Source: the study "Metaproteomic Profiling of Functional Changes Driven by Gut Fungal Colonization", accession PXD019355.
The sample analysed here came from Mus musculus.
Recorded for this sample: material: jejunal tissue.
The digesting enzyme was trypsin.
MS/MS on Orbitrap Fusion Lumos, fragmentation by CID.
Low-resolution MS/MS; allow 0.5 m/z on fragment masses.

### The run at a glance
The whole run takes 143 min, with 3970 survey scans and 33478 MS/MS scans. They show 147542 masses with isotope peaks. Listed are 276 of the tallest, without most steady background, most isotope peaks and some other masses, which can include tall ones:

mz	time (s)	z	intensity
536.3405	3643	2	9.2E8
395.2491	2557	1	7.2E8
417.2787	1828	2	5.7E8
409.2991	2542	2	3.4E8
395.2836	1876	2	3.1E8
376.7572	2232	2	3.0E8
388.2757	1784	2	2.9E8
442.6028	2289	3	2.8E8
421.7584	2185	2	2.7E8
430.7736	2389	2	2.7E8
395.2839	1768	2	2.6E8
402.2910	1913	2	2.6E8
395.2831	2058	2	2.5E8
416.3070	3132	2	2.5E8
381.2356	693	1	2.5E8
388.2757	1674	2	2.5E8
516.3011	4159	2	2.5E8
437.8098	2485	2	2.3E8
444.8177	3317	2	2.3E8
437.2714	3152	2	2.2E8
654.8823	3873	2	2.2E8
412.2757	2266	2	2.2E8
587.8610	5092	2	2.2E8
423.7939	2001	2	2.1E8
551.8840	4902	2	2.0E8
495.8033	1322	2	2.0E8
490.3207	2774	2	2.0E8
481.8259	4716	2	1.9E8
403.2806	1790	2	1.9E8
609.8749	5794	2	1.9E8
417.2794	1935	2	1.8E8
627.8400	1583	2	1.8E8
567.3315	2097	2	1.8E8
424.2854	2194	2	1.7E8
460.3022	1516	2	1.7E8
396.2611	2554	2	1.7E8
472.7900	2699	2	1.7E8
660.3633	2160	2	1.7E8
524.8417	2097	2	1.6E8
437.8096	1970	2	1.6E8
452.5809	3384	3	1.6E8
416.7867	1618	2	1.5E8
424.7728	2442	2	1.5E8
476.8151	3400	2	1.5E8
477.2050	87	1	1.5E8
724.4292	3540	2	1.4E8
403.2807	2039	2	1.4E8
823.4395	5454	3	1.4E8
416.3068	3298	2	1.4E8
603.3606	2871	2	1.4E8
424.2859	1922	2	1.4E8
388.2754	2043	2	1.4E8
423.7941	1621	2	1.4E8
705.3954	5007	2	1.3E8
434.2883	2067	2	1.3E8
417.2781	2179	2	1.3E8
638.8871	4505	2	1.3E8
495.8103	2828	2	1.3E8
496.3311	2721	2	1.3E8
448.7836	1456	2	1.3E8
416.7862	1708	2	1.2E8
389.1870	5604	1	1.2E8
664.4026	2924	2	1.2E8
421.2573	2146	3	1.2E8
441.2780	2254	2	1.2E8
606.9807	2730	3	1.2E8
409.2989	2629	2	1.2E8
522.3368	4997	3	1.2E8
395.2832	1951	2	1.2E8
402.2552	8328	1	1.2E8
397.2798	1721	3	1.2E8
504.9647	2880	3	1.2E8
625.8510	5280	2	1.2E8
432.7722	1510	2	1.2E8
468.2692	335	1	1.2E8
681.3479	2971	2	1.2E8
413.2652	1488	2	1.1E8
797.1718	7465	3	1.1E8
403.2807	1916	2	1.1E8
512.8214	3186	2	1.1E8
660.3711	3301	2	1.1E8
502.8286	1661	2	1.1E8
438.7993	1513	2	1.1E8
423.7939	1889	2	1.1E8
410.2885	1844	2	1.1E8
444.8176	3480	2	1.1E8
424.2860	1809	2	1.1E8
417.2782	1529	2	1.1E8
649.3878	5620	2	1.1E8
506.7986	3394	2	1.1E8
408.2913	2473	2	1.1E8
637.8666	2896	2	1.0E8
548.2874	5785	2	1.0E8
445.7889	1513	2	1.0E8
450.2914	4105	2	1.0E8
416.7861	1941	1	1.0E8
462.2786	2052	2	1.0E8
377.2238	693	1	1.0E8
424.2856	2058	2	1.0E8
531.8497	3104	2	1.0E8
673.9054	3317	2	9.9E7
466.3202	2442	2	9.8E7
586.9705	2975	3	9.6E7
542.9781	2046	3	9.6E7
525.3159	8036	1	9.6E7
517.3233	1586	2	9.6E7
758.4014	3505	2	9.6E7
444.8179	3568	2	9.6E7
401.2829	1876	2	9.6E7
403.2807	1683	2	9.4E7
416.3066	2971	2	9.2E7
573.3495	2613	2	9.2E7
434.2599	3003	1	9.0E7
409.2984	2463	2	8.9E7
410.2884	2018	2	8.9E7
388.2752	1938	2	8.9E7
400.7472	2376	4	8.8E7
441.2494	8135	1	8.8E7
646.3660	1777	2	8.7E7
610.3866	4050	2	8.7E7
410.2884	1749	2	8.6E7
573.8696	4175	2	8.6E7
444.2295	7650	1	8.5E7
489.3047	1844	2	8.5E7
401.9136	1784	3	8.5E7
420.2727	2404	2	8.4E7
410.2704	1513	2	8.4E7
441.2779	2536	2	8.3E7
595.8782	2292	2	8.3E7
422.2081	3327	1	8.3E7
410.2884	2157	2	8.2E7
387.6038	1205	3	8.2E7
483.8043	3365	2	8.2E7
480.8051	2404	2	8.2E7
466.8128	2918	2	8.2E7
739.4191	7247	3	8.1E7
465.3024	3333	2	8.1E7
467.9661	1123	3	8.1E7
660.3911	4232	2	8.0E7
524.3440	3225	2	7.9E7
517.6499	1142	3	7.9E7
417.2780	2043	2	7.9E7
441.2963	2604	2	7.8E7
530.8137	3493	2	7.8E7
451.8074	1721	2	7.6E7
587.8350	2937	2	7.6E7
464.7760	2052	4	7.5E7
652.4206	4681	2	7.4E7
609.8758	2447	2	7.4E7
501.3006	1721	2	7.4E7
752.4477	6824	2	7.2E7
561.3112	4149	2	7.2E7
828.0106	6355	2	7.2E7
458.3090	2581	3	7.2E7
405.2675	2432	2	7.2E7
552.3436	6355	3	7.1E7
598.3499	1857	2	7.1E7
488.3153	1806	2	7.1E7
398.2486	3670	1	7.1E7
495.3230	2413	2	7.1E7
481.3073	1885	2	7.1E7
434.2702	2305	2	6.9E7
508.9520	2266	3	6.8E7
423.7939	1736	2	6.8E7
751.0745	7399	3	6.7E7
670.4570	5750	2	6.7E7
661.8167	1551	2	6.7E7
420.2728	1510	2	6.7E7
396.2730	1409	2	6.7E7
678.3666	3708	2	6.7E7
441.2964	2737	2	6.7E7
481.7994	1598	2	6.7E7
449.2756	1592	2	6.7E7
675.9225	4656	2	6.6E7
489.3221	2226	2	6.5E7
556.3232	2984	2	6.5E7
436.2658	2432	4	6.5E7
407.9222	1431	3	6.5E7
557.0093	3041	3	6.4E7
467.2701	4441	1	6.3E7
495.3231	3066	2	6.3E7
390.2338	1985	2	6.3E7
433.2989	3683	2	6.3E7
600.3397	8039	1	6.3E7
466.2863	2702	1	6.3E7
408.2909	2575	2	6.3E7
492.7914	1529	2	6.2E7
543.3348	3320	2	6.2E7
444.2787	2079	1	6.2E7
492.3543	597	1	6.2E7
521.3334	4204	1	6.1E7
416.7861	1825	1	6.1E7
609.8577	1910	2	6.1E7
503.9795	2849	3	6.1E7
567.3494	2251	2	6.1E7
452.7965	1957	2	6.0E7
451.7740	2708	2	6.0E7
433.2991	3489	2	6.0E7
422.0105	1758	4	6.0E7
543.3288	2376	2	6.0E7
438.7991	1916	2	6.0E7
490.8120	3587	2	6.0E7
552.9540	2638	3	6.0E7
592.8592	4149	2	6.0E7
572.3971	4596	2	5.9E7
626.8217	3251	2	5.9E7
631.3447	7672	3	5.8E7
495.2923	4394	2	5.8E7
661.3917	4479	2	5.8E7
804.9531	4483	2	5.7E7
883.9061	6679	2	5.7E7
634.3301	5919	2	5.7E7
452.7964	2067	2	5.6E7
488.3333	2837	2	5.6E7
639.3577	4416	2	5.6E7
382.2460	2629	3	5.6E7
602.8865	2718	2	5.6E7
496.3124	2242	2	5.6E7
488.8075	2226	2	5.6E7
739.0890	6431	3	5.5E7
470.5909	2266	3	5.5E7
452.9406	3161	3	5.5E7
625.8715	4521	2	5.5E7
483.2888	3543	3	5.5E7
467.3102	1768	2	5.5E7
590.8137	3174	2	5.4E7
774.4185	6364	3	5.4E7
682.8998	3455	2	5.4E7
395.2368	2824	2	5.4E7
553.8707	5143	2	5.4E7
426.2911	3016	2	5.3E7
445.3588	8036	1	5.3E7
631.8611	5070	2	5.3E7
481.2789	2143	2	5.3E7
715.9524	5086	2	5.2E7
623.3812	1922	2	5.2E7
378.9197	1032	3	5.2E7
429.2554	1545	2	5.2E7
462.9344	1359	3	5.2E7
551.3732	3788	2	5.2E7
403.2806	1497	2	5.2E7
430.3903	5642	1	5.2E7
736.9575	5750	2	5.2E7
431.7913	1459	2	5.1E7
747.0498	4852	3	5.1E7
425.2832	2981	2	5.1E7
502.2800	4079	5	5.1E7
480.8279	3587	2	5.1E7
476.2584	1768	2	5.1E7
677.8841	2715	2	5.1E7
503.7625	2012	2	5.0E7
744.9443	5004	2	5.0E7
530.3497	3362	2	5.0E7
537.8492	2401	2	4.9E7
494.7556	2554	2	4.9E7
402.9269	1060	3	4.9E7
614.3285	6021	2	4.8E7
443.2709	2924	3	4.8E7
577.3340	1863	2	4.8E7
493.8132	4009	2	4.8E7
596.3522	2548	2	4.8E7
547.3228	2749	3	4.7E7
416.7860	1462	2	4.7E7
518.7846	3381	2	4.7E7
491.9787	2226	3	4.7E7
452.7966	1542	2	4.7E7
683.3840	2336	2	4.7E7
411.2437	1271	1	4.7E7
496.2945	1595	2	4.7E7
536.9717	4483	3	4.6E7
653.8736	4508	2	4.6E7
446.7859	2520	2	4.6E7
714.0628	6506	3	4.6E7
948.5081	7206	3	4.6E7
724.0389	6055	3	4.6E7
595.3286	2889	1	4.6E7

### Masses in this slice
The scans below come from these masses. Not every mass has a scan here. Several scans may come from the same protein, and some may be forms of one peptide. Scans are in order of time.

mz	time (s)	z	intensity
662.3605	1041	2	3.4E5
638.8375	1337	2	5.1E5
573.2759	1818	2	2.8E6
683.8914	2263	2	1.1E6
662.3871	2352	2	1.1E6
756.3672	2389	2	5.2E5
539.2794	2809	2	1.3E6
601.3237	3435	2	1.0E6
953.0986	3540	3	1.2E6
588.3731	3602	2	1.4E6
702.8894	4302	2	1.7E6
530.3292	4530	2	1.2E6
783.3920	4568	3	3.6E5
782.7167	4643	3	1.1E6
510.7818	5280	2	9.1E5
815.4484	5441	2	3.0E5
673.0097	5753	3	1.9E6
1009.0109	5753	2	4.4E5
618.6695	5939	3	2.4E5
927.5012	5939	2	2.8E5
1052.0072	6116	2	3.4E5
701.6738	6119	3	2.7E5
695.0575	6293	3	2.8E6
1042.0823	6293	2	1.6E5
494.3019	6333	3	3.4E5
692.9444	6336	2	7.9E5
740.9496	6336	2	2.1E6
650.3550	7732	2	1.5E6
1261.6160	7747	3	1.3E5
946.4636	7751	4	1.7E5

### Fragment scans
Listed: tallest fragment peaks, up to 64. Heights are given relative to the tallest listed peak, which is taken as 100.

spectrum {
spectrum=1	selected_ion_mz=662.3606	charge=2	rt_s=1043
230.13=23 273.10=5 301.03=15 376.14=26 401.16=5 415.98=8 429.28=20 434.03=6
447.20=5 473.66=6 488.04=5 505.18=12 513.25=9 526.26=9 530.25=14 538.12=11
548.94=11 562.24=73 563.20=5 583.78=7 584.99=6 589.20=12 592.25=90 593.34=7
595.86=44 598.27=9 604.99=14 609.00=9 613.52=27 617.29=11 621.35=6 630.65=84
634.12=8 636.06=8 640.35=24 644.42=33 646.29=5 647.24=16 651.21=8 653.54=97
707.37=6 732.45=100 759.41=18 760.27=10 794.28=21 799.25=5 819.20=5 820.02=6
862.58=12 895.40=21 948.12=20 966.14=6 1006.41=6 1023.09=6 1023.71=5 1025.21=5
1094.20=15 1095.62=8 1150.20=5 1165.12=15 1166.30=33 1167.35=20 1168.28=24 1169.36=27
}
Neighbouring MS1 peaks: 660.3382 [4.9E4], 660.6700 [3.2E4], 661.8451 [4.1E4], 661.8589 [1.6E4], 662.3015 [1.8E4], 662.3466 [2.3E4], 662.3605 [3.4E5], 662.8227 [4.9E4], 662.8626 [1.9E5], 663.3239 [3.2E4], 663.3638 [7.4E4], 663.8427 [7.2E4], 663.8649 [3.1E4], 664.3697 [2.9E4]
Likeliest peptide: [+229.1629]-AQTSDSEK[+229.1629]
Chance of being right: 99%
Explained peaks: 273.10 -> a1 | 301.03 -> b1 | 376.14 -> y1 | 401.16 -> a2 | 429.28 -> b2 | 505.18 -> y2 | 513.25 -> b3-NH3 | 530.25 -> b3 | 592.25 -> y3 | 593.34 -> y3+i | 617.29 -> b4 | 653.54 -> precursor-H2O(2+) | 707.37 -> y4 | 732.45 -> b5 | 794.28 -> y5 | 819.20 -> b6 | 895.40 -> y6 | 1006.41 -> y7-NH3

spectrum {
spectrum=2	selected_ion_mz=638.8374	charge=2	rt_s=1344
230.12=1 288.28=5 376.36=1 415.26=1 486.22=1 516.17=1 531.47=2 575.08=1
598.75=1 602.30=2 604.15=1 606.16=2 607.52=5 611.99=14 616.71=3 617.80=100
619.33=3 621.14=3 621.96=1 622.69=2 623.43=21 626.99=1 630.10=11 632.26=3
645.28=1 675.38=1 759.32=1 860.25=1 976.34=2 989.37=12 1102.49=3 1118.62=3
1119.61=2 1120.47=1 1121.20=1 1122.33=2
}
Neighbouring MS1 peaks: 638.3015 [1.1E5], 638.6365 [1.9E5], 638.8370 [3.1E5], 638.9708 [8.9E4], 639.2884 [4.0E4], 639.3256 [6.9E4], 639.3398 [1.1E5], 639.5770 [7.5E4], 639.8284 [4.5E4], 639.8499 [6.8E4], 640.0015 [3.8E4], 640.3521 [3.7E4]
Likeliest peptide: [+229.1629]-ANTENTELR
Chance of being right: 99%
Explained peaks: 288.28 -> y2 | 630.10 -> precursor-H2O(2+) | 632.26 -> y5 | 645.28 -> b4 | 759.32 -> b5 | 976.34 -> y8 | 989.37 -> b7 | 1102.49 -> b8

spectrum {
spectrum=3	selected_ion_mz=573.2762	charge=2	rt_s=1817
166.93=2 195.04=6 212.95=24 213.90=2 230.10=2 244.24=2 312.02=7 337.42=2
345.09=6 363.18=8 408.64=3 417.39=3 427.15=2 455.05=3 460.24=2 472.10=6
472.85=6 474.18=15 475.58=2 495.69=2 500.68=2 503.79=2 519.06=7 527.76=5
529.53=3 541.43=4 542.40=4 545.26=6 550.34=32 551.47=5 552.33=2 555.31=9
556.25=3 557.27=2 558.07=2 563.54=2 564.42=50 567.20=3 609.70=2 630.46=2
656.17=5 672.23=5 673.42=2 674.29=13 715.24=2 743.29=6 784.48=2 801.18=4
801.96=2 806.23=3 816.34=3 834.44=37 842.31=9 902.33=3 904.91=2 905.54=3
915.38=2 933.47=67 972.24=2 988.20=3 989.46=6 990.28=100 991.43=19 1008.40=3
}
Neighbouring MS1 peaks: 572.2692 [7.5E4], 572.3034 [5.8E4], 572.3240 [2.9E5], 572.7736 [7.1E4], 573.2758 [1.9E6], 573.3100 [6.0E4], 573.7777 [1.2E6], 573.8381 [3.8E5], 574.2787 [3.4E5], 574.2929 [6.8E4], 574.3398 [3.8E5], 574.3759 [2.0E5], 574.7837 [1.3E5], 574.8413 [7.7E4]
Likeliest peptide: [+229.1629]-DEVTC[+57.0215]VGH
Chance of being right: 99%
Explained peaks: 195.04 -> y2-H2O | 212.95 -> y2 | 312.02 -> y3 | 345.09 -> b1 | 472.10 -> y4 | 474.18 -> b2 | 545.26 -> a3 | 555.31 -> b3-H2O | 556.25 -> b3-H2O+i | 564.42 -> precursor-H2O(2+) | 656.17 -> b4-H2O | 672.23 -> y6 | 673.42 -> y6+i | 674.29 -> b4 | 801.18 -> y7 | 816.34 -> b5-H2O | 834.44 -> b5 | 915.38 -> b6-H2O | 933.47 -> b6 | 990.28 -> b7 | 991.43 -> b7+i

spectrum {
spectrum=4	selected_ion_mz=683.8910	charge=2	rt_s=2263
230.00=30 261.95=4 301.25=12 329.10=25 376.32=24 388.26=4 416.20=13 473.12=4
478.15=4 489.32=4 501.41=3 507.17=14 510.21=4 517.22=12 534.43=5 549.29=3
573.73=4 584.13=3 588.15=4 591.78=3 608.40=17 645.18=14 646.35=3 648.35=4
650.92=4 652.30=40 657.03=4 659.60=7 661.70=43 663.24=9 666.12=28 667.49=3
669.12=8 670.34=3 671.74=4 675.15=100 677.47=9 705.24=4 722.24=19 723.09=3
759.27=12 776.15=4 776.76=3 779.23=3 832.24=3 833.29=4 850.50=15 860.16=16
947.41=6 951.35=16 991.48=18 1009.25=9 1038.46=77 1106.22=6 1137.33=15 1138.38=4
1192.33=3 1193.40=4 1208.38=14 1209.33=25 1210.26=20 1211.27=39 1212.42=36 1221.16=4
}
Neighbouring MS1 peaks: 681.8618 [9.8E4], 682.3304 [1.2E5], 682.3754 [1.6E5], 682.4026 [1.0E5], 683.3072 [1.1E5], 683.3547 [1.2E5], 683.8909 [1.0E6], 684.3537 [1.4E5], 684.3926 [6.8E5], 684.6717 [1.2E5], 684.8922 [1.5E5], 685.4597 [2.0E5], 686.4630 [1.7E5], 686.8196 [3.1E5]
Likeliest peptide: [+229.1629]-VSTQNTMK[+229.1629]
Chance of being right: 99%
Explained peaks: 301.25 -> a1 | 329.10 -> b1 | 376.32 -> y1 | 388.26 -> a2 | 416.20 -> b2 | 507.17 -> y2 | 517.22 -> b3 | 608.40 -> y3 | 645.18 -> b4 | 646.35 -> b4+i | 675.15 -> precursor-H2O(2+) | 705.24 -> y4-NH3 | 722.24 -> y4 | 723.09 -> y4+i | 759.27 -> b5 | 833.29 -> y5-NH3 | 850.50 -> y5 | 860.16 -> b6 | 951.35 -> y6 | 991.48 -> b7 | 1038.46 -> y7

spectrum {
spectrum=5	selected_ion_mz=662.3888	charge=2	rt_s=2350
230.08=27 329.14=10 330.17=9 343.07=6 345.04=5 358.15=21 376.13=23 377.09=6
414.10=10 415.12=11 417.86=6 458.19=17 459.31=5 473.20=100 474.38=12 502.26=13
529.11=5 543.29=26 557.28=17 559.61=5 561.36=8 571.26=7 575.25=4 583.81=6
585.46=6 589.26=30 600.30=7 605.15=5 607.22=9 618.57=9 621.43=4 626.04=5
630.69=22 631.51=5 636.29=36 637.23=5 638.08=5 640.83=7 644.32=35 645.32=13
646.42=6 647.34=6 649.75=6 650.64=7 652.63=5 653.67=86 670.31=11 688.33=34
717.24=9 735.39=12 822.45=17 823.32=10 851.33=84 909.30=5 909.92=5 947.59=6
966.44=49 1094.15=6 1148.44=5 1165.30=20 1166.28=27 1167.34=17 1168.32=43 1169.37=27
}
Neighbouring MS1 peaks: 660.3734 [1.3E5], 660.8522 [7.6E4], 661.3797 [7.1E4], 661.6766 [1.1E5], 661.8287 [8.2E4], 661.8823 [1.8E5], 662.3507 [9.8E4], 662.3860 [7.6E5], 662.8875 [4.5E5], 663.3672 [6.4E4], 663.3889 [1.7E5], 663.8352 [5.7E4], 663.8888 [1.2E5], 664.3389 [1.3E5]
Likeliest peptide: [+229.1629]-QGSSVYPK[+229.1629]
Chance of being right: 99%
Explained peaks: 358.15 -> b1 | 376.13 -> y1 | 377.09 -> y1+i | 415.12 -> b2 | 473.20 -> y2 | 474.38 -> y2+i | 502.26 -> b3 | 571.26 -> b4-H2O | 589.26 -> b4 | 636.29 -> y3 | 637.23 -> y3+i | 653.67 -> precursor-H2O(2+) | 670.31 -> b5-H2O | 688.33 -> b5 | 735.39 -> y4 | 822.45 -> y5 | 823.32 -> y5+i | 851.33 -> b6 | 909.30 -> y6 | 966.44 -> y7

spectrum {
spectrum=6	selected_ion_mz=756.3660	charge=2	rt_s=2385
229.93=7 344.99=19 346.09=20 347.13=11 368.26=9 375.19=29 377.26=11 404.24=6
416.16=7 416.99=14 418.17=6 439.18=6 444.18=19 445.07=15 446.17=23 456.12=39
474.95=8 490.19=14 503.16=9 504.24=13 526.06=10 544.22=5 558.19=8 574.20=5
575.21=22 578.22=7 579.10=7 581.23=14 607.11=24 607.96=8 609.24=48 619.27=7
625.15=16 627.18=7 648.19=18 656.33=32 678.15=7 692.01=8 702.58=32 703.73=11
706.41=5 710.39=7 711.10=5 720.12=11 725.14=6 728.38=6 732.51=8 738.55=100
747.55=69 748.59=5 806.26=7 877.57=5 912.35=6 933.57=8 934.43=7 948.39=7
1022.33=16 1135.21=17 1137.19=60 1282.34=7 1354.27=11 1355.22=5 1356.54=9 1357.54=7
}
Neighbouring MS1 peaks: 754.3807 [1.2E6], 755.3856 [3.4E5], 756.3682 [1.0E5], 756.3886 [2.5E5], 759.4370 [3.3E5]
Likeliest peptide: [+229.1629]-FSNGGNSEDLSR
Chance of being right: 99%
Explained peaks: 375.19 -> y3 | 377.26 -> b1 | 439.18 -> y8(2+) | 446.17 -> b2-H2O | 490.19 -> y4 | 578.22 -> b3 | 607.11 -> a4 | 619.27 -> y5 | 692.01 -> b5 | 706.41 -> y6 | 747.55 -> precursor-H2O(2+) | 806.26 -> b6 | 1022.33 -> b8 | 1135.21 -> y11 | 1137.19 -> b9

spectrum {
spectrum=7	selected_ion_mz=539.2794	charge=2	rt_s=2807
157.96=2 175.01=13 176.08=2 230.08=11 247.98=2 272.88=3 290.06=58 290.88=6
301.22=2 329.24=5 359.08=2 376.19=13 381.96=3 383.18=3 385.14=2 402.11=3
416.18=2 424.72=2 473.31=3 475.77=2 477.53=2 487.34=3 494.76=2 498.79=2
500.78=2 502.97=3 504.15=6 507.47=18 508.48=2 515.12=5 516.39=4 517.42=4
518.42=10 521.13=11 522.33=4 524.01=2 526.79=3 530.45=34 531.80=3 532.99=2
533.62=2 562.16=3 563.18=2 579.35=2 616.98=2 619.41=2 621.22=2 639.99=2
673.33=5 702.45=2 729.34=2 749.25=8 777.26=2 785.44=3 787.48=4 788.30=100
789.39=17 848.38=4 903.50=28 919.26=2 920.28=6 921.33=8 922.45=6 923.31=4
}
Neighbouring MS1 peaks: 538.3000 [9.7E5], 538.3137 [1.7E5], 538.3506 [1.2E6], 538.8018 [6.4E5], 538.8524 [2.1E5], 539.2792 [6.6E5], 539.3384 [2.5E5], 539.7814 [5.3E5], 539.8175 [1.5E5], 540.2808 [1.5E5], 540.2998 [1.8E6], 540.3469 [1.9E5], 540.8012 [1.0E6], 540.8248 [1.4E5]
Likeliest peptide: [+229.1629]-VSAWDDR
Chance of being right: 98%
Explained peaks: 175.01 -> y1 | 290.06 -> y2 | 329.24 -> b1 | 487.34 -> b3 | 530.45 -> precursor-H2O(2+) | 673.33 -> b4 | 749.25 -> y6 | 788.30 -> b5 | 789.39 -> b5+i | 903.50 -> b6

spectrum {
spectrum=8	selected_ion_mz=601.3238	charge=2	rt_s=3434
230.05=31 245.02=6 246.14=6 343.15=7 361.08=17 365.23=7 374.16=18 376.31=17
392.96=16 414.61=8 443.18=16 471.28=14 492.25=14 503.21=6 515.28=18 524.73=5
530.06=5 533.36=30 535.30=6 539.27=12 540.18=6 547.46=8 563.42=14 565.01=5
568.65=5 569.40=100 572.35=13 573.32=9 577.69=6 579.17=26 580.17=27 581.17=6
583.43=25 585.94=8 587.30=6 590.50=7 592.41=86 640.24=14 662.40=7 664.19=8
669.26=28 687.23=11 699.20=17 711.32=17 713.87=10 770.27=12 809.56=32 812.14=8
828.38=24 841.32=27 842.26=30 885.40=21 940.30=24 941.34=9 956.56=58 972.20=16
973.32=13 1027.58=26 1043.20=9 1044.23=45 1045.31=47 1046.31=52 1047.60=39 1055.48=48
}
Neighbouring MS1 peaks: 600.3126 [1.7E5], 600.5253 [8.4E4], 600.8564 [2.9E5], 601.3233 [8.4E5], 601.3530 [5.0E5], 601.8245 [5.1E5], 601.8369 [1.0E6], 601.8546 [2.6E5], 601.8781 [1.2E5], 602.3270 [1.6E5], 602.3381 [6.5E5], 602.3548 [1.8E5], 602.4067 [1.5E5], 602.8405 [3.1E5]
Likeliest peptide: [+229.1629]-YFETAVSR
Chance of being right: 99%
Explained peaks: 245.02 -> y2-NH3 | 343.15 -> y3-H2O | 361.08 -> y3 | 365.23 -> a1 | 515.28 -> y5-H2O | 533.36 -> y5 | 592.41 -> precursor-H2O(2+) | 662.40 -> y6 | 669.26 -> b3 | 770.27 -> b4 | 809.56 -> y7 | 841.32 -> b5 | 940.30 -> b6 | 941.34 -> b6+i | 1027.58 -> b7

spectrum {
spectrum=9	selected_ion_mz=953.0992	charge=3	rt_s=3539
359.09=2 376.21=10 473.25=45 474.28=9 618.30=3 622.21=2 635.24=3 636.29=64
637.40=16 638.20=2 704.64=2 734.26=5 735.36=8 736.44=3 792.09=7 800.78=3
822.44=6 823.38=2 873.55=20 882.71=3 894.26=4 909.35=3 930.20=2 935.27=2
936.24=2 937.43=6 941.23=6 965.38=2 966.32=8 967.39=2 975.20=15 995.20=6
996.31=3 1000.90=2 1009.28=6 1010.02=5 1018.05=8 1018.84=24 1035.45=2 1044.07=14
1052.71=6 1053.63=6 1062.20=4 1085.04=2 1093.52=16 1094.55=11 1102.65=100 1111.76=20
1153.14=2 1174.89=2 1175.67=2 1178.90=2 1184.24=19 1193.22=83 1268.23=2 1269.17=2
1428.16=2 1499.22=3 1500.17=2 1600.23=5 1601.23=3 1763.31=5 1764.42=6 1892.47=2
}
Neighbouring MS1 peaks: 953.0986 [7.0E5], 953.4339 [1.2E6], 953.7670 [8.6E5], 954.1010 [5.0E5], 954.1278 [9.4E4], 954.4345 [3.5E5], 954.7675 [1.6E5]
Compared with scan 5, the neutral mass is about 1533.51 Da heavier. Shared peaks include scan 5's y1, y2, y3, y4, y5 and y6.
Likeliest peptide: [+229.1629]-ESC[+57.0215]QC[+57.0215]TGTDC[+57.0215]ATYQGSSVYPK[+229.1629]
Chance of being right: 99%
Explained peaks: 359.09 -> b1 | 376.21 -> y1 | 473.25 -> y2 | 474.28 -> y2+i | 618.30 -> y3-H2O | 636.29 -> y3 | 637.40 -> y3+i | 734.26 -> b4 | 735.36 -> y4 | 736.44 -> y4+i | 800.78 -> b12(2+) | 822.44 -> y5 | 823.38 -> y5+i | 873.55 -> b13-H2O(2+) | 894.26 -> b5 | 909.35 -> y6 | 937.43 -> b14-H2O(2+) | 975.20 -> b15(2+) | 995.20 -> b6 | 996.31 -> b6+i | 1009.28 -> b16-H2O(2+) | 1018.84 -> b16(2+) | 1094.55 -> y8 | 1102.65 -> b18-H2O(2+) | 1111.76 -> b18(2+) | 1184.24 -> b19-H2O(2+) | 1193.22 -> b19(2+)

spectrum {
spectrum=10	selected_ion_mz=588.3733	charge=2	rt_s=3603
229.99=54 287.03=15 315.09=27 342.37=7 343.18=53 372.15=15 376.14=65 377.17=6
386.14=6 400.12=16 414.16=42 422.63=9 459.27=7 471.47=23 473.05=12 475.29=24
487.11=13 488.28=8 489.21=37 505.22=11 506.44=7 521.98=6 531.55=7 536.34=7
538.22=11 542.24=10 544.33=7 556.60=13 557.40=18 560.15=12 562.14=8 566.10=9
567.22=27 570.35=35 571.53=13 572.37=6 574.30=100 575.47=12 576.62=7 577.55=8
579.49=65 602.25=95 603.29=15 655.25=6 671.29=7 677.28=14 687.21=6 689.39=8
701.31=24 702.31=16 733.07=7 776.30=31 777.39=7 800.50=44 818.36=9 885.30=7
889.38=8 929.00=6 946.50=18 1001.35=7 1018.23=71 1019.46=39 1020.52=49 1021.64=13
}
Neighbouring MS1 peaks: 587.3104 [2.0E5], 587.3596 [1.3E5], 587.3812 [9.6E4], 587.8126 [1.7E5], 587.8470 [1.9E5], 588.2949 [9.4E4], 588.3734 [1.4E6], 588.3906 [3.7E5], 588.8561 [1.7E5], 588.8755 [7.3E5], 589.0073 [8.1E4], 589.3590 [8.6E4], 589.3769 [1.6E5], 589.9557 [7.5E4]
Likeliest peptide: [+229.1629]-GAESLLK[+229.1629]
Chance of being right: 95%
Explained peaks: 287.03 -> b1 | 376.14 -> y1 | 377.17 -> y1+i | 459.27 -> a3 | 487.11 -> b3 | 489.21 -> y2 | 574.30 -> b4 | 575.47 -> b4+i | 579.49 -> precursor-H2O(2+) | 602.25 -> y3 | 603.29 -> y3+i | 671.29 -> y4-H2O | 687.21 -> b5 | 689.39 -> y4 | 800.50 -> b6 | 818.36 -> y5 | 889.38 -> y6

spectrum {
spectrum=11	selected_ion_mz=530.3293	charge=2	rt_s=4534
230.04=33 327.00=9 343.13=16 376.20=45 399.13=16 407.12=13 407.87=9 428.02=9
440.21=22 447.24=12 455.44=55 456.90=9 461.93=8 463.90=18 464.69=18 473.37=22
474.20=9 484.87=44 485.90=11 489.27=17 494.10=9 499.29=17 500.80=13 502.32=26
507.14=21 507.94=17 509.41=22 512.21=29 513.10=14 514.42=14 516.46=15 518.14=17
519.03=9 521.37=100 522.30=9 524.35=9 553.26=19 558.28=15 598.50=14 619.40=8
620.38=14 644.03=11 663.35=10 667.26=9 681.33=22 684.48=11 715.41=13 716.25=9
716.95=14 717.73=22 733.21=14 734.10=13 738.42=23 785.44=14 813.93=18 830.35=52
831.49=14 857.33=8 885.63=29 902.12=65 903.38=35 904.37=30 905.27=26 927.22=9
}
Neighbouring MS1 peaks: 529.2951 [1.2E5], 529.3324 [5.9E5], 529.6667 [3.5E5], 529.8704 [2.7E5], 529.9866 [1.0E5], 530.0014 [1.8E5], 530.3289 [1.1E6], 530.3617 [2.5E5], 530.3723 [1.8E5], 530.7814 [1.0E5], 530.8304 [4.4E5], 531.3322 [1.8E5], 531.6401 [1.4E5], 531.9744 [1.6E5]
Likeliest peptide: [+229.1629]-PILQGFR
Chance of being right: 99%
Explained peaks: 327.00 -> b1 | 440.21 -> b2 | 507.14 -> y4 | 521.37 -> precursor-H2O(2+) | 553.26 -> b3 | 620.38 -> y5 | 663.35 -> b4-H2O | 681.33 -> b4 | 733.21 -> y6 | 738.42 -> b5

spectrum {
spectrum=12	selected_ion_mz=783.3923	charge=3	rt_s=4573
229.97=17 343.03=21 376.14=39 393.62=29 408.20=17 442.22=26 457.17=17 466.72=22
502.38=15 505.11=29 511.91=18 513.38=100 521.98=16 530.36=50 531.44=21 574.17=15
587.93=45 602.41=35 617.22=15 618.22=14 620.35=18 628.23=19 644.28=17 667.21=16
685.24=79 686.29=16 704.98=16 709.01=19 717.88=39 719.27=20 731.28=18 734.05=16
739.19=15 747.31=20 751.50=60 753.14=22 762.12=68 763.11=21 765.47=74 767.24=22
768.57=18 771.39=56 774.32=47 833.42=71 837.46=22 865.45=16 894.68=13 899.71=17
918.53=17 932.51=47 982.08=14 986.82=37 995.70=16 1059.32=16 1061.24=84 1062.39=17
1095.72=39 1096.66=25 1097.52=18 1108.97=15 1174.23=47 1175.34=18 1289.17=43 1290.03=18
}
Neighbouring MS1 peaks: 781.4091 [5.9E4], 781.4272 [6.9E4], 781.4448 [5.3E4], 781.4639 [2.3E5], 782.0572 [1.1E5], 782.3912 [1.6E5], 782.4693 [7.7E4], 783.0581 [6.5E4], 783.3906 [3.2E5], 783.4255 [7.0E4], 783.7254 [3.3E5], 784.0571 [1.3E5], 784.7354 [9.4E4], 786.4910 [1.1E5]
Likeliest peptide: [+229.1629]-GVAC[+57.0215]SEVEIDC[+57.0215]LTGDHK[+229.1629]
Chance of being right: 99%
Explained peaks: 343.03 -> y4(2+) | 376.14 -> y1 | 393.62 -> y5(2+) | 457.17 -> b3 | 513.38 -> y2 | 530.36 -> y7(2+) | 587.93 -> y8(2+) or b9(2+) | 617.22 -> b4 | 628.23 -> y3 | 644.28 -> y9(2+) | 667.21 -> y4-H2O | 685.24 -> y4 | 686.29 -> y4+i | 709.01 -> y10(2+) | 833.42 -> b6 | 918.53 -> b15(2+) | 932.51 -> b7 | 982.08 -> y15(2+) | 986.82 -> b16(2+) | 1059.32 -> y7 | 1061.24 -> b8 | 1062.39 -> b8+i | 1174.23 -> y8 or b9

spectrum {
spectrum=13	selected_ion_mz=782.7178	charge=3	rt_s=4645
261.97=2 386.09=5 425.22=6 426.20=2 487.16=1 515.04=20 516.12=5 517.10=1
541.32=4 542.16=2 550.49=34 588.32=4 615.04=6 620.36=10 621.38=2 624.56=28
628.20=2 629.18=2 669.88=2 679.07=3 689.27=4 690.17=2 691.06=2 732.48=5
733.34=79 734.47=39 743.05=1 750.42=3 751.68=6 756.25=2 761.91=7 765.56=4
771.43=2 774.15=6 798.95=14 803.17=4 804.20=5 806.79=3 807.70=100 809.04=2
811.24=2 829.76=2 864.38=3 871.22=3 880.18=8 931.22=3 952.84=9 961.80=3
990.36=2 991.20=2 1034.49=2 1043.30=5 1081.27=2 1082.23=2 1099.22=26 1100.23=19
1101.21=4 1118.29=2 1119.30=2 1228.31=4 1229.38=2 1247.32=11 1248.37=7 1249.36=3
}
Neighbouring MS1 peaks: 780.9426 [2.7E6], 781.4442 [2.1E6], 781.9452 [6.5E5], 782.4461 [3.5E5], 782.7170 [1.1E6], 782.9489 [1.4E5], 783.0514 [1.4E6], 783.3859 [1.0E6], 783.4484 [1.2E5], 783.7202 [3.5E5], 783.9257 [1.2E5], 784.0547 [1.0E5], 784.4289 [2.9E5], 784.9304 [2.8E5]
Likeliest peptide: [+229.1629]-GGYILPC[+57.0215]QEPAQNTYYSR
Chance of being right: 99%
Explained peaks: 425.22 -> y3 | 426.20 -> y3+i | 550.49 -> y9(2+) | 588.32 -> y4 | 620.36 -> b4 | 621.38 -> b4+i | 624.56 -> b9(2+) | 689.27 -> y5 | 690.17 -> y5+i | 733.34 -> b5 | 734.47 -> b5+i | 803.17 -> y6 | 807.70 -> y13(2+) | 931.22 -> y7 | 952.84 -> b15-H2O(2+) or b15-NH3(2+) | 990.36 -> b7 | 1099.22 -> y9 | 1100.23 -> y9+i | 1118.29 -> b8 | 1228.31 -> y10 | 1229.38 -> y10+i | 1247.32 -> b9 | 1248.37 -> b9+i

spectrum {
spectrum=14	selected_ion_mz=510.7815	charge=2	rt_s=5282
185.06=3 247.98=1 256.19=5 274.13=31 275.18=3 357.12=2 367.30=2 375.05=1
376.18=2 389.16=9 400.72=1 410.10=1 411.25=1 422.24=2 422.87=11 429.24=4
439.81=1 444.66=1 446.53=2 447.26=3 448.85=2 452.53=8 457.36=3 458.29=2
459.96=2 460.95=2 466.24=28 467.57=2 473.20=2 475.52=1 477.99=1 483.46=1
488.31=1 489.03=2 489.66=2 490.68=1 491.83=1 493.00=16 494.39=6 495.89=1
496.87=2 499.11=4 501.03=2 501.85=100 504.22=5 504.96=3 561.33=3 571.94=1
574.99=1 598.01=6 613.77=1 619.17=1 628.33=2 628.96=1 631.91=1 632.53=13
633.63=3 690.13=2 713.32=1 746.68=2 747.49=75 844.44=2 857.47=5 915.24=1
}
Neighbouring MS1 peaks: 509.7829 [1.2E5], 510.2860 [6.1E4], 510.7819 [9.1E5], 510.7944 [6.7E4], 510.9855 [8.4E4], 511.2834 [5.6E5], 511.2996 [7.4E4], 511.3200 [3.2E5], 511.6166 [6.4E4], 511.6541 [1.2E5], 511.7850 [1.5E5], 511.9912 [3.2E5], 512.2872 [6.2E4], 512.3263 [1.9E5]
Likeliest peptide: [+229.1629]-AFLADPSA
Chance of being right: 95%
Explained peaks: 256.19 -> y3-H2O | 274.13 -> y3 | 389.16 -> y4 | 501.85 -> precursor-H2O(2+) | 561.33 -> b3 | 632.53 -> b4 | 633.63 -> b4+i | 747.49 -> b5

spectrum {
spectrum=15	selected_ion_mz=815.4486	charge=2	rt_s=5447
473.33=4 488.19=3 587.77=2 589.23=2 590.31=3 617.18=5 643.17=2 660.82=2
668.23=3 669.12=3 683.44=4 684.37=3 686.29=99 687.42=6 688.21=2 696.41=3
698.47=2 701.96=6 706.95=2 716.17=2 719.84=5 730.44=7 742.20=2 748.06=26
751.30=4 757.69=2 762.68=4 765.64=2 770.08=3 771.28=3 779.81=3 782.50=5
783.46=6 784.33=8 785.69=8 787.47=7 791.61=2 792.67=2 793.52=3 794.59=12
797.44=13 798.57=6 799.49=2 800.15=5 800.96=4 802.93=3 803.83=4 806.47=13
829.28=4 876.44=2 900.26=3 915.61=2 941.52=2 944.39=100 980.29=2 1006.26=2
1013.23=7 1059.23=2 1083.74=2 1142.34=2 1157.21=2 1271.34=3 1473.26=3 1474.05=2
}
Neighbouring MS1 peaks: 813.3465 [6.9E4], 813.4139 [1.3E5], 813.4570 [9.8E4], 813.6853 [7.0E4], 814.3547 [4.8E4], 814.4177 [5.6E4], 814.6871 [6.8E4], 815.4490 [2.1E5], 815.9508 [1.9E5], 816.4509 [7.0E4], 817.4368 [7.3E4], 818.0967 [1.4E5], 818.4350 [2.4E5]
Likeliest peptide: [+229.1629]-EEELVDPLTTVR
Chance of being right: 99%
Explained peaks: 488.19 -> b2 | 617.18 -> b3 | 668.23 -> y6-H2O | 686.29 -> y6 | 687.42 -> y6+i | 730.44 -> b4 | 783.46 -> y7-H2O | 784.33 -> y7-NH3 | 806.47 -> precursor-H2O(2+) | 829.28 -> b5 | 900.26 -> y8 | 944.39 -> b6

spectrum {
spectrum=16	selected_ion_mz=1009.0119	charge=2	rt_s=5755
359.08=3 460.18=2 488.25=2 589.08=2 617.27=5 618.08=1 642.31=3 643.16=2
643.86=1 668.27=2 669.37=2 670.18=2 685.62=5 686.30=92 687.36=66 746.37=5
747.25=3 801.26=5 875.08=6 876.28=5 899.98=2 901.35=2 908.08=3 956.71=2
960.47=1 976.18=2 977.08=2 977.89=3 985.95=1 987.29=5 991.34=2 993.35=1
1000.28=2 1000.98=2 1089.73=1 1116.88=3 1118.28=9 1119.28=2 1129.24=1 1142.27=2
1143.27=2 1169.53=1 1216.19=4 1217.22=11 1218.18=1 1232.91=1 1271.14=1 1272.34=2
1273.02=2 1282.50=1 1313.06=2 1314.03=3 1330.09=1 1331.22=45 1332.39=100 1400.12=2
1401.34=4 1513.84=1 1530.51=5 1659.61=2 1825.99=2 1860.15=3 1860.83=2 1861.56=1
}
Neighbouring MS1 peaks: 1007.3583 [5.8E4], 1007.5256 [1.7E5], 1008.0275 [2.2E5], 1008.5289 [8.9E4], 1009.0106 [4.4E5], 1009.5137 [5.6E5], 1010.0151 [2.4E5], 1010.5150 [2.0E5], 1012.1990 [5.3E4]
Relative to scan 15, this peptide measures about 387.13 Da heavier. Shared peaks include scan 15's b3 and y6. Shifted by that mass: scan 15's b2 to 875.08 (b5 here), b5 to 1216.19 (b8 here), b6 to 1331.22 (b9 here).
Likeliest peptide: [+229.1629]-EEEEEELVDPLTTVR
Chance of being right: 99%
Explained peaks: 359.08 -> b1 | 617.27 -> b3 | 618.08 -> b3+i | 668.27 -> y6-H2O | 686.30 -> y6 | 746.37 -> b4 | 747.25 -> b4+i | 801.26 -> y7 | 875.08 -> b5 | 987.29 -> b6-NH3 | 1216.19 -> b8 | 1331.22 -> b9

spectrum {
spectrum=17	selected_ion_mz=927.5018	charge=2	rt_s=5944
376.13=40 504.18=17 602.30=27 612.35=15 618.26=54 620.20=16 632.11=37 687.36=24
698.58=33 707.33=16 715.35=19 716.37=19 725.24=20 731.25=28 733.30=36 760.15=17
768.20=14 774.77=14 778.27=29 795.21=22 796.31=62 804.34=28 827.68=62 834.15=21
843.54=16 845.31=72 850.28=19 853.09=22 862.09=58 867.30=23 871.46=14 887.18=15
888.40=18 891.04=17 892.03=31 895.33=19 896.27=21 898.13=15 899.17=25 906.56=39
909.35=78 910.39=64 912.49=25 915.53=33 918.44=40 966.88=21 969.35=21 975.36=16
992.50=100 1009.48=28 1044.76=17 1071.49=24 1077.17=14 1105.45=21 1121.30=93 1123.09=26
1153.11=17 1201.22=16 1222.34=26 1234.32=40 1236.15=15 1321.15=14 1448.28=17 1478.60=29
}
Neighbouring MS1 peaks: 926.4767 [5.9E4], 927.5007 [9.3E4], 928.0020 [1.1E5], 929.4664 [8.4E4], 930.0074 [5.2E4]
Likeliest peptide: NQYTLIEFNLNQK[+229.1629]
Chance of being right: 99%
Explained peaks: 376.13 -> y1 | 504.18 -> y2 | 602.30 -> b5-H2O | 618.26 -> y3 | 620.20 -> b5 | 715.35 -> b6-H2O | 731.25 -> y4 | 733.30 -> b6 | 845.31 -> y5 | 918.44 -> precursor-H2O(2+) | 975.36 -> y6-NH3 | 992.50 -> y6 | 1009.48 -> b8 | 1105.45 -> b9-H2O | 1121.30 -> y7 | 1234.32 -> y8 | 1478.60 -> b12

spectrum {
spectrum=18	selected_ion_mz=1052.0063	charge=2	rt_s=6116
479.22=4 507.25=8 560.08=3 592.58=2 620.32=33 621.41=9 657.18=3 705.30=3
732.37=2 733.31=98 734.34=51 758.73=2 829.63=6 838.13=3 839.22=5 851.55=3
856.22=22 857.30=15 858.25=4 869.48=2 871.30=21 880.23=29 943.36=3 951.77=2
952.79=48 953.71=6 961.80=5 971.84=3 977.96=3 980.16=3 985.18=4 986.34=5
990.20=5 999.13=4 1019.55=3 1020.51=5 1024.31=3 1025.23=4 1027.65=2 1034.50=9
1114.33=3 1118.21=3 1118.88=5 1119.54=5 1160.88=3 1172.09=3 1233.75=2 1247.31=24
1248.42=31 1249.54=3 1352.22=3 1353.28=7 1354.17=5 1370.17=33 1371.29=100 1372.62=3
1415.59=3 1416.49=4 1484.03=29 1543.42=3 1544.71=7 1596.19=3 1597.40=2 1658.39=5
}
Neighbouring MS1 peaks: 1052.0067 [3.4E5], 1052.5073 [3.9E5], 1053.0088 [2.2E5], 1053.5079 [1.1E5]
Compared with scan 13, the neutral mass is about 243.13 Da lighter. Recurring here: scan 13's b4, b5 and b9. Moved by the same mass: that scan's y6 to 560.08 (y4 here), y9 to 856.22 (y7 here).
Likeliest peptide: [+229.1629]-GGYILPC[+57.0215]QEPAQNTYY
Chance of being right: 99%
Explained peaks: 479.22 -> a3 | 507.25 -> b3 | 560.08 -> y4 | 620.32 -> b4 | 621.41 -> b4+i | 705.30 -> a5 | 733.31 -> b5 | 734.34 -> b5+i | 839.22 -> y7-NH3 | 856.22 -> y7 | 857.30 -> y7+i | 1247.31 -> b9 | 1370.17 -> y11 | 1415.59 -> b11

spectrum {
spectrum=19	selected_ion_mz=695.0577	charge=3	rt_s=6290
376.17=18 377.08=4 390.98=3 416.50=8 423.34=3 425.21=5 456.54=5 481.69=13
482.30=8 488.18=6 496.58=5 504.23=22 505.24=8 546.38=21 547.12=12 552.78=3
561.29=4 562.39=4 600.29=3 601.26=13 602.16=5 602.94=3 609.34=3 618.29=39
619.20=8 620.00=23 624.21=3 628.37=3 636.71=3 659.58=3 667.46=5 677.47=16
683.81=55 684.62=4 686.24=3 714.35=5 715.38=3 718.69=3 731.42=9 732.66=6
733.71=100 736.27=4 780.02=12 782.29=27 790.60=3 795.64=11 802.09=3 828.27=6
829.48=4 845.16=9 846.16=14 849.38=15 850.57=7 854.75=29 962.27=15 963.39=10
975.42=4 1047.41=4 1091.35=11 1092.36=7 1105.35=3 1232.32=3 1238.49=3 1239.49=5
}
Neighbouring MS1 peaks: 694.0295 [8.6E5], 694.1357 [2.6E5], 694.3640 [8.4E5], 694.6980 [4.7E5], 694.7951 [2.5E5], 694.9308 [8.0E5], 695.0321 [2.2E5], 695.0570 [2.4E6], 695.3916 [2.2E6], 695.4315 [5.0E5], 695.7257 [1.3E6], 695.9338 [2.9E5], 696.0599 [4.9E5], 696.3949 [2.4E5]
Relative to scan 17, this peptide measures about 229.16 Da heavier. The peaks in common include that scan's y1, y2, y3 and y4. Moved by the same mass: scan 17's b5 to 849.38, b8 to 1238.49.
Likeliest peptide: [+229.1629]-NQYTLIEFNLNQK[+229.1629]
Chance of being right: 99%
Explained peaks: 376.17 -> y1 | 377.08 -> y1+i | 481.69 -> b6(2+) | 504.23 -> y2 | 505.24 -> y2+i | 546.38 -> b7(2+) | 561.29 -> y7(2+) | 600.29 -> y3-H2O | 601.26 -> y3-NH3 | 602.16 -> y3-NH3+i | 618.29 -> y3 | 619.20 -> y3+i | 620.00 -> b8(2+) | 714.35 -> y4-NH3 | 715.38 -> y4-NH3+i | 731.42 -> y4 | 733.71 -> b10(2+) | 736.27 -> b4 | 849.38 -> b5 | 850.57 -> b5+i | 854.75 -> b12(2+) | 975.42 -> y6-NH3 | 1091.35 -> b7 | 1092.36 -> b7+i | 1238.49 -> b8

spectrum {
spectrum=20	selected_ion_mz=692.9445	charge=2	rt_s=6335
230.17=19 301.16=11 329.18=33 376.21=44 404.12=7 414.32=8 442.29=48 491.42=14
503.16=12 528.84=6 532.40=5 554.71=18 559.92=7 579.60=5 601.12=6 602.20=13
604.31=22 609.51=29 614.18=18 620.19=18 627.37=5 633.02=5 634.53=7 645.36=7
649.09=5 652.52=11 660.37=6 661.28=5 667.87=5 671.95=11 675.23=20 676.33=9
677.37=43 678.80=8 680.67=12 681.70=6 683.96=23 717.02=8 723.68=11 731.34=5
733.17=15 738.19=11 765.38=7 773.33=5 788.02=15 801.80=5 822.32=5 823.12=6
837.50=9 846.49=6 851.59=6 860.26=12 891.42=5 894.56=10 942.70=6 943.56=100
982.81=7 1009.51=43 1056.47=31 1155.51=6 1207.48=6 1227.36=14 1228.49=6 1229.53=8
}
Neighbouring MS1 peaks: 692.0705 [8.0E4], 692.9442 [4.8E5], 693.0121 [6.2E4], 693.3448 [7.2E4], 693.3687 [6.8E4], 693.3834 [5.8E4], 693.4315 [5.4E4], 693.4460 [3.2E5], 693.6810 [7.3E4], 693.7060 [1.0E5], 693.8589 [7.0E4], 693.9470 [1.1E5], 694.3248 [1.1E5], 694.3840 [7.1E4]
Likeliest peptide: [+229.1629]-VLPLLEDK[+229.1629]
Chance of being right: 98%
Explained peaks: 301.16 -> a1 | 329.18 -> b1 | 376.21 -> y1 | 414.32 -> a2 | 442.29 -> b2 | 491.42 -> y2 | 528.84 -> y7(2+) | 602.20 -> y3-H2O | 620.19 -> y3 | 634.53 -> b4-H2O | 652.52 -> b4 | 683.96 -> precursor-H2O(2+) | 733.17 -> y4 | 765.38 -> b5 | 846.49 -> y5 | 894.56 -> b6 | 943.56 -> y6 | 1009.51 -> b7 | 1056.47 -> y7

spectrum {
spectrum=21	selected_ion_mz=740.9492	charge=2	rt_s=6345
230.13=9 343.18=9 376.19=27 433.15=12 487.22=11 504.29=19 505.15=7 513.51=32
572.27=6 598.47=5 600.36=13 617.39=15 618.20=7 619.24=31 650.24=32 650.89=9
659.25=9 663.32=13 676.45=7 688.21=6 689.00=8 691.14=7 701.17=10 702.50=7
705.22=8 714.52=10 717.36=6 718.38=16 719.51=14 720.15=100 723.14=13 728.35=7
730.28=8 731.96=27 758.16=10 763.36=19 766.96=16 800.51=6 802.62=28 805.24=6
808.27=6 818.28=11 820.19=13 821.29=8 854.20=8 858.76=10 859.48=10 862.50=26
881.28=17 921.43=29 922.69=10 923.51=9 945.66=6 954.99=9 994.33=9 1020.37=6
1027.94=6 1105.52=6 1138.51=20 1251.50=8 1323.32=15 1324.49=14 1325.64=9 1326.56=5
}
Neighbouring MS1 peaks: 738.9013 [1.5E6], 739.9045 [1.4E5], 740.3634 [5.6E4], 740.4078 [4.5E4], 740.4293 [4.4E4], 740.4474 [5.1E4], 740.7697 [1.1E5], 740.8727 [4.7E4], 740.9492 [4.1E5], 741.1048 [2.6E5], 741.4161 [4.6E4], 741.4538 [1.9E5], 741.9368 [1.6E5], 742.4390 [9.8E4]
Likeliest peptide: [+229.1629]-LGSIYVWGK[+229.1629]
Chance of being right: 99%
Explained peaks: 343.18 -> b1 | 376.19 -> y1 | 433.15 -> y2 | 487.22 -> b3 | 572.27 -> a4 | 600.36 -> b4 | 619.24 -> y3 | 718.38 -> y4 | 731.96 -> precursor-H2O(2+) | 763.36 -> b5 | 862.50 -> b6 | 881.28 -> y5 | 994.33 -> y6 | 1105.52 -> b8 | 1138.51 -> y8

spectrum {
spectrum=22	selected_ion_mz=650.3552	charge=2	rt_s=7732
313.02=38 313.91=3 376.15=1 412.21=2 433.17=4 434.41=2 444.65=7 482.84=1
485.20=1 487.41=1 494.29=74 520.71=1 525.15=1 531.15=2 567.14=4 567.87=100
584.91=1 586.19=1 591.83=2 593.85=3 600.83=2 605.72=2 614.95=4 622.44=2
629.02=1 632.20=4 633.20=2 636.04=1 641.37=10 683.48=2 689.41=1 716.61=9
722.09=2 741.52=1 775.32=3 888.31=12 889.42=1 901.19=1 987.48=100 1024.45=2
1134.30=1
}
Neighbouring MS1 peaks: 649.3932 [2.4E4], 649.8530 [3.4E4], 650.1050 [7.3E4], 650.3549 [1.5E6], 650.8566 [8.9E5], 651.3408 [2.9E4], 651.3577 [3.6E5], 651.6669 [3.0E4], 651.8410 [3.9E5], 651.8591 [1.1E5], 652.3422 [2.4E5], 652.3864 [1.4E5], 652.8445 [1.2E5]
Likeliest peptide: [+229.1629]-TTVDELVFF
Chance of being right: 99%
Explained peaks: 313.02 -> y2 | 412.21 -> y3 | 641.37 -> precursor-H2O(2+) | 775.32 -> b5 | 888.31 -> b6 | 889.42 -> b6+i | 987.48 -> b7

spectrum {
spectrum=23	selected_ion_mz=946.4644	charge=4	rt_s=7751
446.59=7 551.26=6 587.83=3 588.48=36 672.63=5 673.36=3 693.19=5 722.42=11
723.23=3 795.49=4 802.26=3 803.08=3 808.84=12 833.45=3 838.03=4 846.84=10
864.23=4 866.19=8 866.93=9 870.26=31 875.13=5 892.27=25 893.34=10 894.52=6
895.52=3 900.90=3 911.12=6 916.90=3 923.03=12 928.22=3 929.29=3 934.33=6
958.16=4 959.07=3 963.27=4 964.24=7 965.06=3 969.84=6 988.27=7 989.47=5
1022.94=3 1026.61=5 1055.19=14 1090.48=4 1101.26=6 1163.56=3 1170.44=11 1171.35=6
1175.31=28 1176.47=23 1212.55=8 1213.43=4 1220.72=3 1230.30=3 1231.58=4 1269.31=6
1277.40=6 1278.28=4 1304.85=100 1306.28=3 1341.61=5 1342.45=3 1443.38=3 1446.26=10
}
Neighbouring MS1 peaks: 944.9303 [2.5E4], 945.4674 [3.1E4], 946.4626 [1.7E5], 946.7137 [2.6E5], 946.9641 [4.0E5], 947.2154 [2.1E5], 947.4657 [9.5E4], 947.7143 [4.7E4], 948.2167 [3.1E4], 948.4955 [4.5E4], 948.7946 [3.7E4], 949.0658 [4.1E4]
Likeliest peptide: [+229.1629]-SWNEELLQDVC[+57.0215]AGLAEELHLAPDAPGGMVEFR
Chance of being right: 99%
Explained peaks: 588.48 -> y11(2+) | 722.42 -> b10(2+) | 866.19 -> b13(2+) | 870.26 -> y16(2+) | 892.27 -> y8 | 893.34 -> y8+i | 923.03 -> b14(2+) | 934.33 -> y17(2+) | 963.27 -> y9 | 969.84 -> y18(2+) | 988.27 -> b6 | 1022.94 -> b16(2+) | 1026.61 -> y19(2+) | 1055.19 -> y20(2+) | 1090.48 -> y21(2+) | 1101.26 -> b7 | 1170.44 -> y22(2+) | 1175.31 -> y11 | 1176.47 -> y11+i | 1277.40 -> y24(2+) | 1304.85 -> b21(2+) | 1446.26 -> b24(2+)

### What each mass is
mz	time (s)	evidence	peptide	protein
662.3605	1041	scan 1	[+229.1629]-AQTSDSEK[+229.1629]	Taldo1
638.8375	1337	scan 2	[+229.1629]-ANTENTELR	Twf1
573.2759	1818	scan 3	[+229.1629]-DEVTC[+57.0215]VGH	Xdh
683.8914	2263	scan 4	[+229.1629]-VSTQNTMK[+229.1629]	Xdh
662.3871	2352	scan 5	[+229.1629]-QGSSVYPK[+229.1629]	Tspan8
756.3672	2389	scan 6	[+229.1629]-FSNGGNSEDLSR	Xdh
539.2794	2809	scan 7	[+229.1629]-VSAWDDR	Cox6b1
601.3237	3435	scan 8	[+229.1629]-YFETAVSR	H2-D1 (or a close relative)
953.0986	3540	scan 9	[+229.1629]-ESC[+57.0215]QC[+57.0215]TGTDC[+57.0215]ATYQGSSVYPK[+229.1629]	Tspan8
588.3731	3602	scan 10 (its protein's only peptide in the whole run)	[+229.1629]-GAESLLK[+229.1629]	Syne2 (rests on one peptide)
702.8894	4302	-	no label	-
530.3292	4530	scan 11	[+229.1629]-PILQGFR	Xdh
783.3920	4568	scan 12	[+229.1629]-GVAC[+57.0215]SEVEIDC[+57.0215]LTGDHK[+229.1629]	Xdh
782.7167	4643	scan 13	[+229.1629]-GGYILPC[+57.0215]QEPAQNTYYSR	Sis
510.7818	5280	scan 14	[+229.1629]-AFLADPSA	Rplp0
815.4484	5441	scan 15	[+229.1629]-EEELVDPLTTVR	Uqcrh
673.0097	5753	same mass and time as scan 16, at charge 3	[+229.1629]-EEEEEELVDPLTTVR	Uqcrh
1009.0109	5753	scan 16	[+229.1629]-EEEEEELVDPLTTVR	Uqcrh
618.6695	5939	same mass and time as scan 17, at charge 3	NQYTLIEFNLNQK[+229.1629]	Sis
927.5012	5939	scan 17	NQYTLIEFNLNQK[+229.1629]	Sis
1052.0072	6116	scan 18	[+229.1629]-GGYILPC[+57.0215]QEPAQNTYY	Sis
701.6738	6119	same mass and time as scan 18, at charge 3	[+229.1629]-GGYILPC[+57.0215]QEPAQNTYY	Sis
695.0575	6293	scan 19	[+229.1629]-NQYTLIEFNLNQK[+229.1629]	Sis
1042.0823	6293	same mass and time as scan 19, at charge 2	[+229.1629]-NQYTLIEFNLNQK[+229.1629]	Sis
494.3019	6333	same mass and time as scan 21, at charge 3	[+229.1629]-LGSIYVWGK[+229.1629]	Sis
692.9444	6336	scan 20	[+229.1629]-VLPLLEDK[+229.1629]	Twf1 (or a close relative)
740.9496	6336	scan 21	[+229.1629]-LGSIYVWGK[+229.1629]	Sis
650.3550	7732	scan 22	[+229.1629]-TTVDELVFF	Xdh
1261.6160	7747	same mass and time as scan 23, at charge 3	[+229.1629]-SWNEELLQDVC[+57.0215]AGLAEELHLAPDAPGGMVEFR	Xdh
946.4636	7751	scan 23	[+229.1629]-SWNEELLQDVC[+57.0215]AGLAEELHLAPDAPGGMVEFR	Xdh

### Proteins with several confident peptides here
- Scans 2 and 20: 2 peptides of Twinfilin-1 (Twf1, Q91YR1). These scans cover residues 57-64 and 215-223 of its 350 residues. 1 of the peptides could also come from a close relative.
- Scans 3, 4, 6, 11, 12, 22 and 23: 7 peptides of Xanthine dehydrogenase/oxidase (Xdh, Q00519). These scans cover residues 4-12, 157-163, 479-510, 661-668, 767-774, 867-878 and 1159-1175 of its 1335 residues.
- Scans 5 and 9: 2 peptides of Tetraspanin-8 (Tspan8, Q8R3G9). These scans cover residues 170-190 of its 235 residues.
- Scans 13, 17, 18, 19 and 21: 4 peptides of Sucrase-isomaltase, intestinal (Sis, F8VQM5). These scans cover residues 1678-1695, 1729-1741 and 1760-1768 of its 1818 residues.
- Scans 15 and 16: 2 peptides of Cytochrome b-c1 complex subunit 6, mitochondrial (Uqcrh, P99028). These scans cover residues 18-32 of its 89 residues.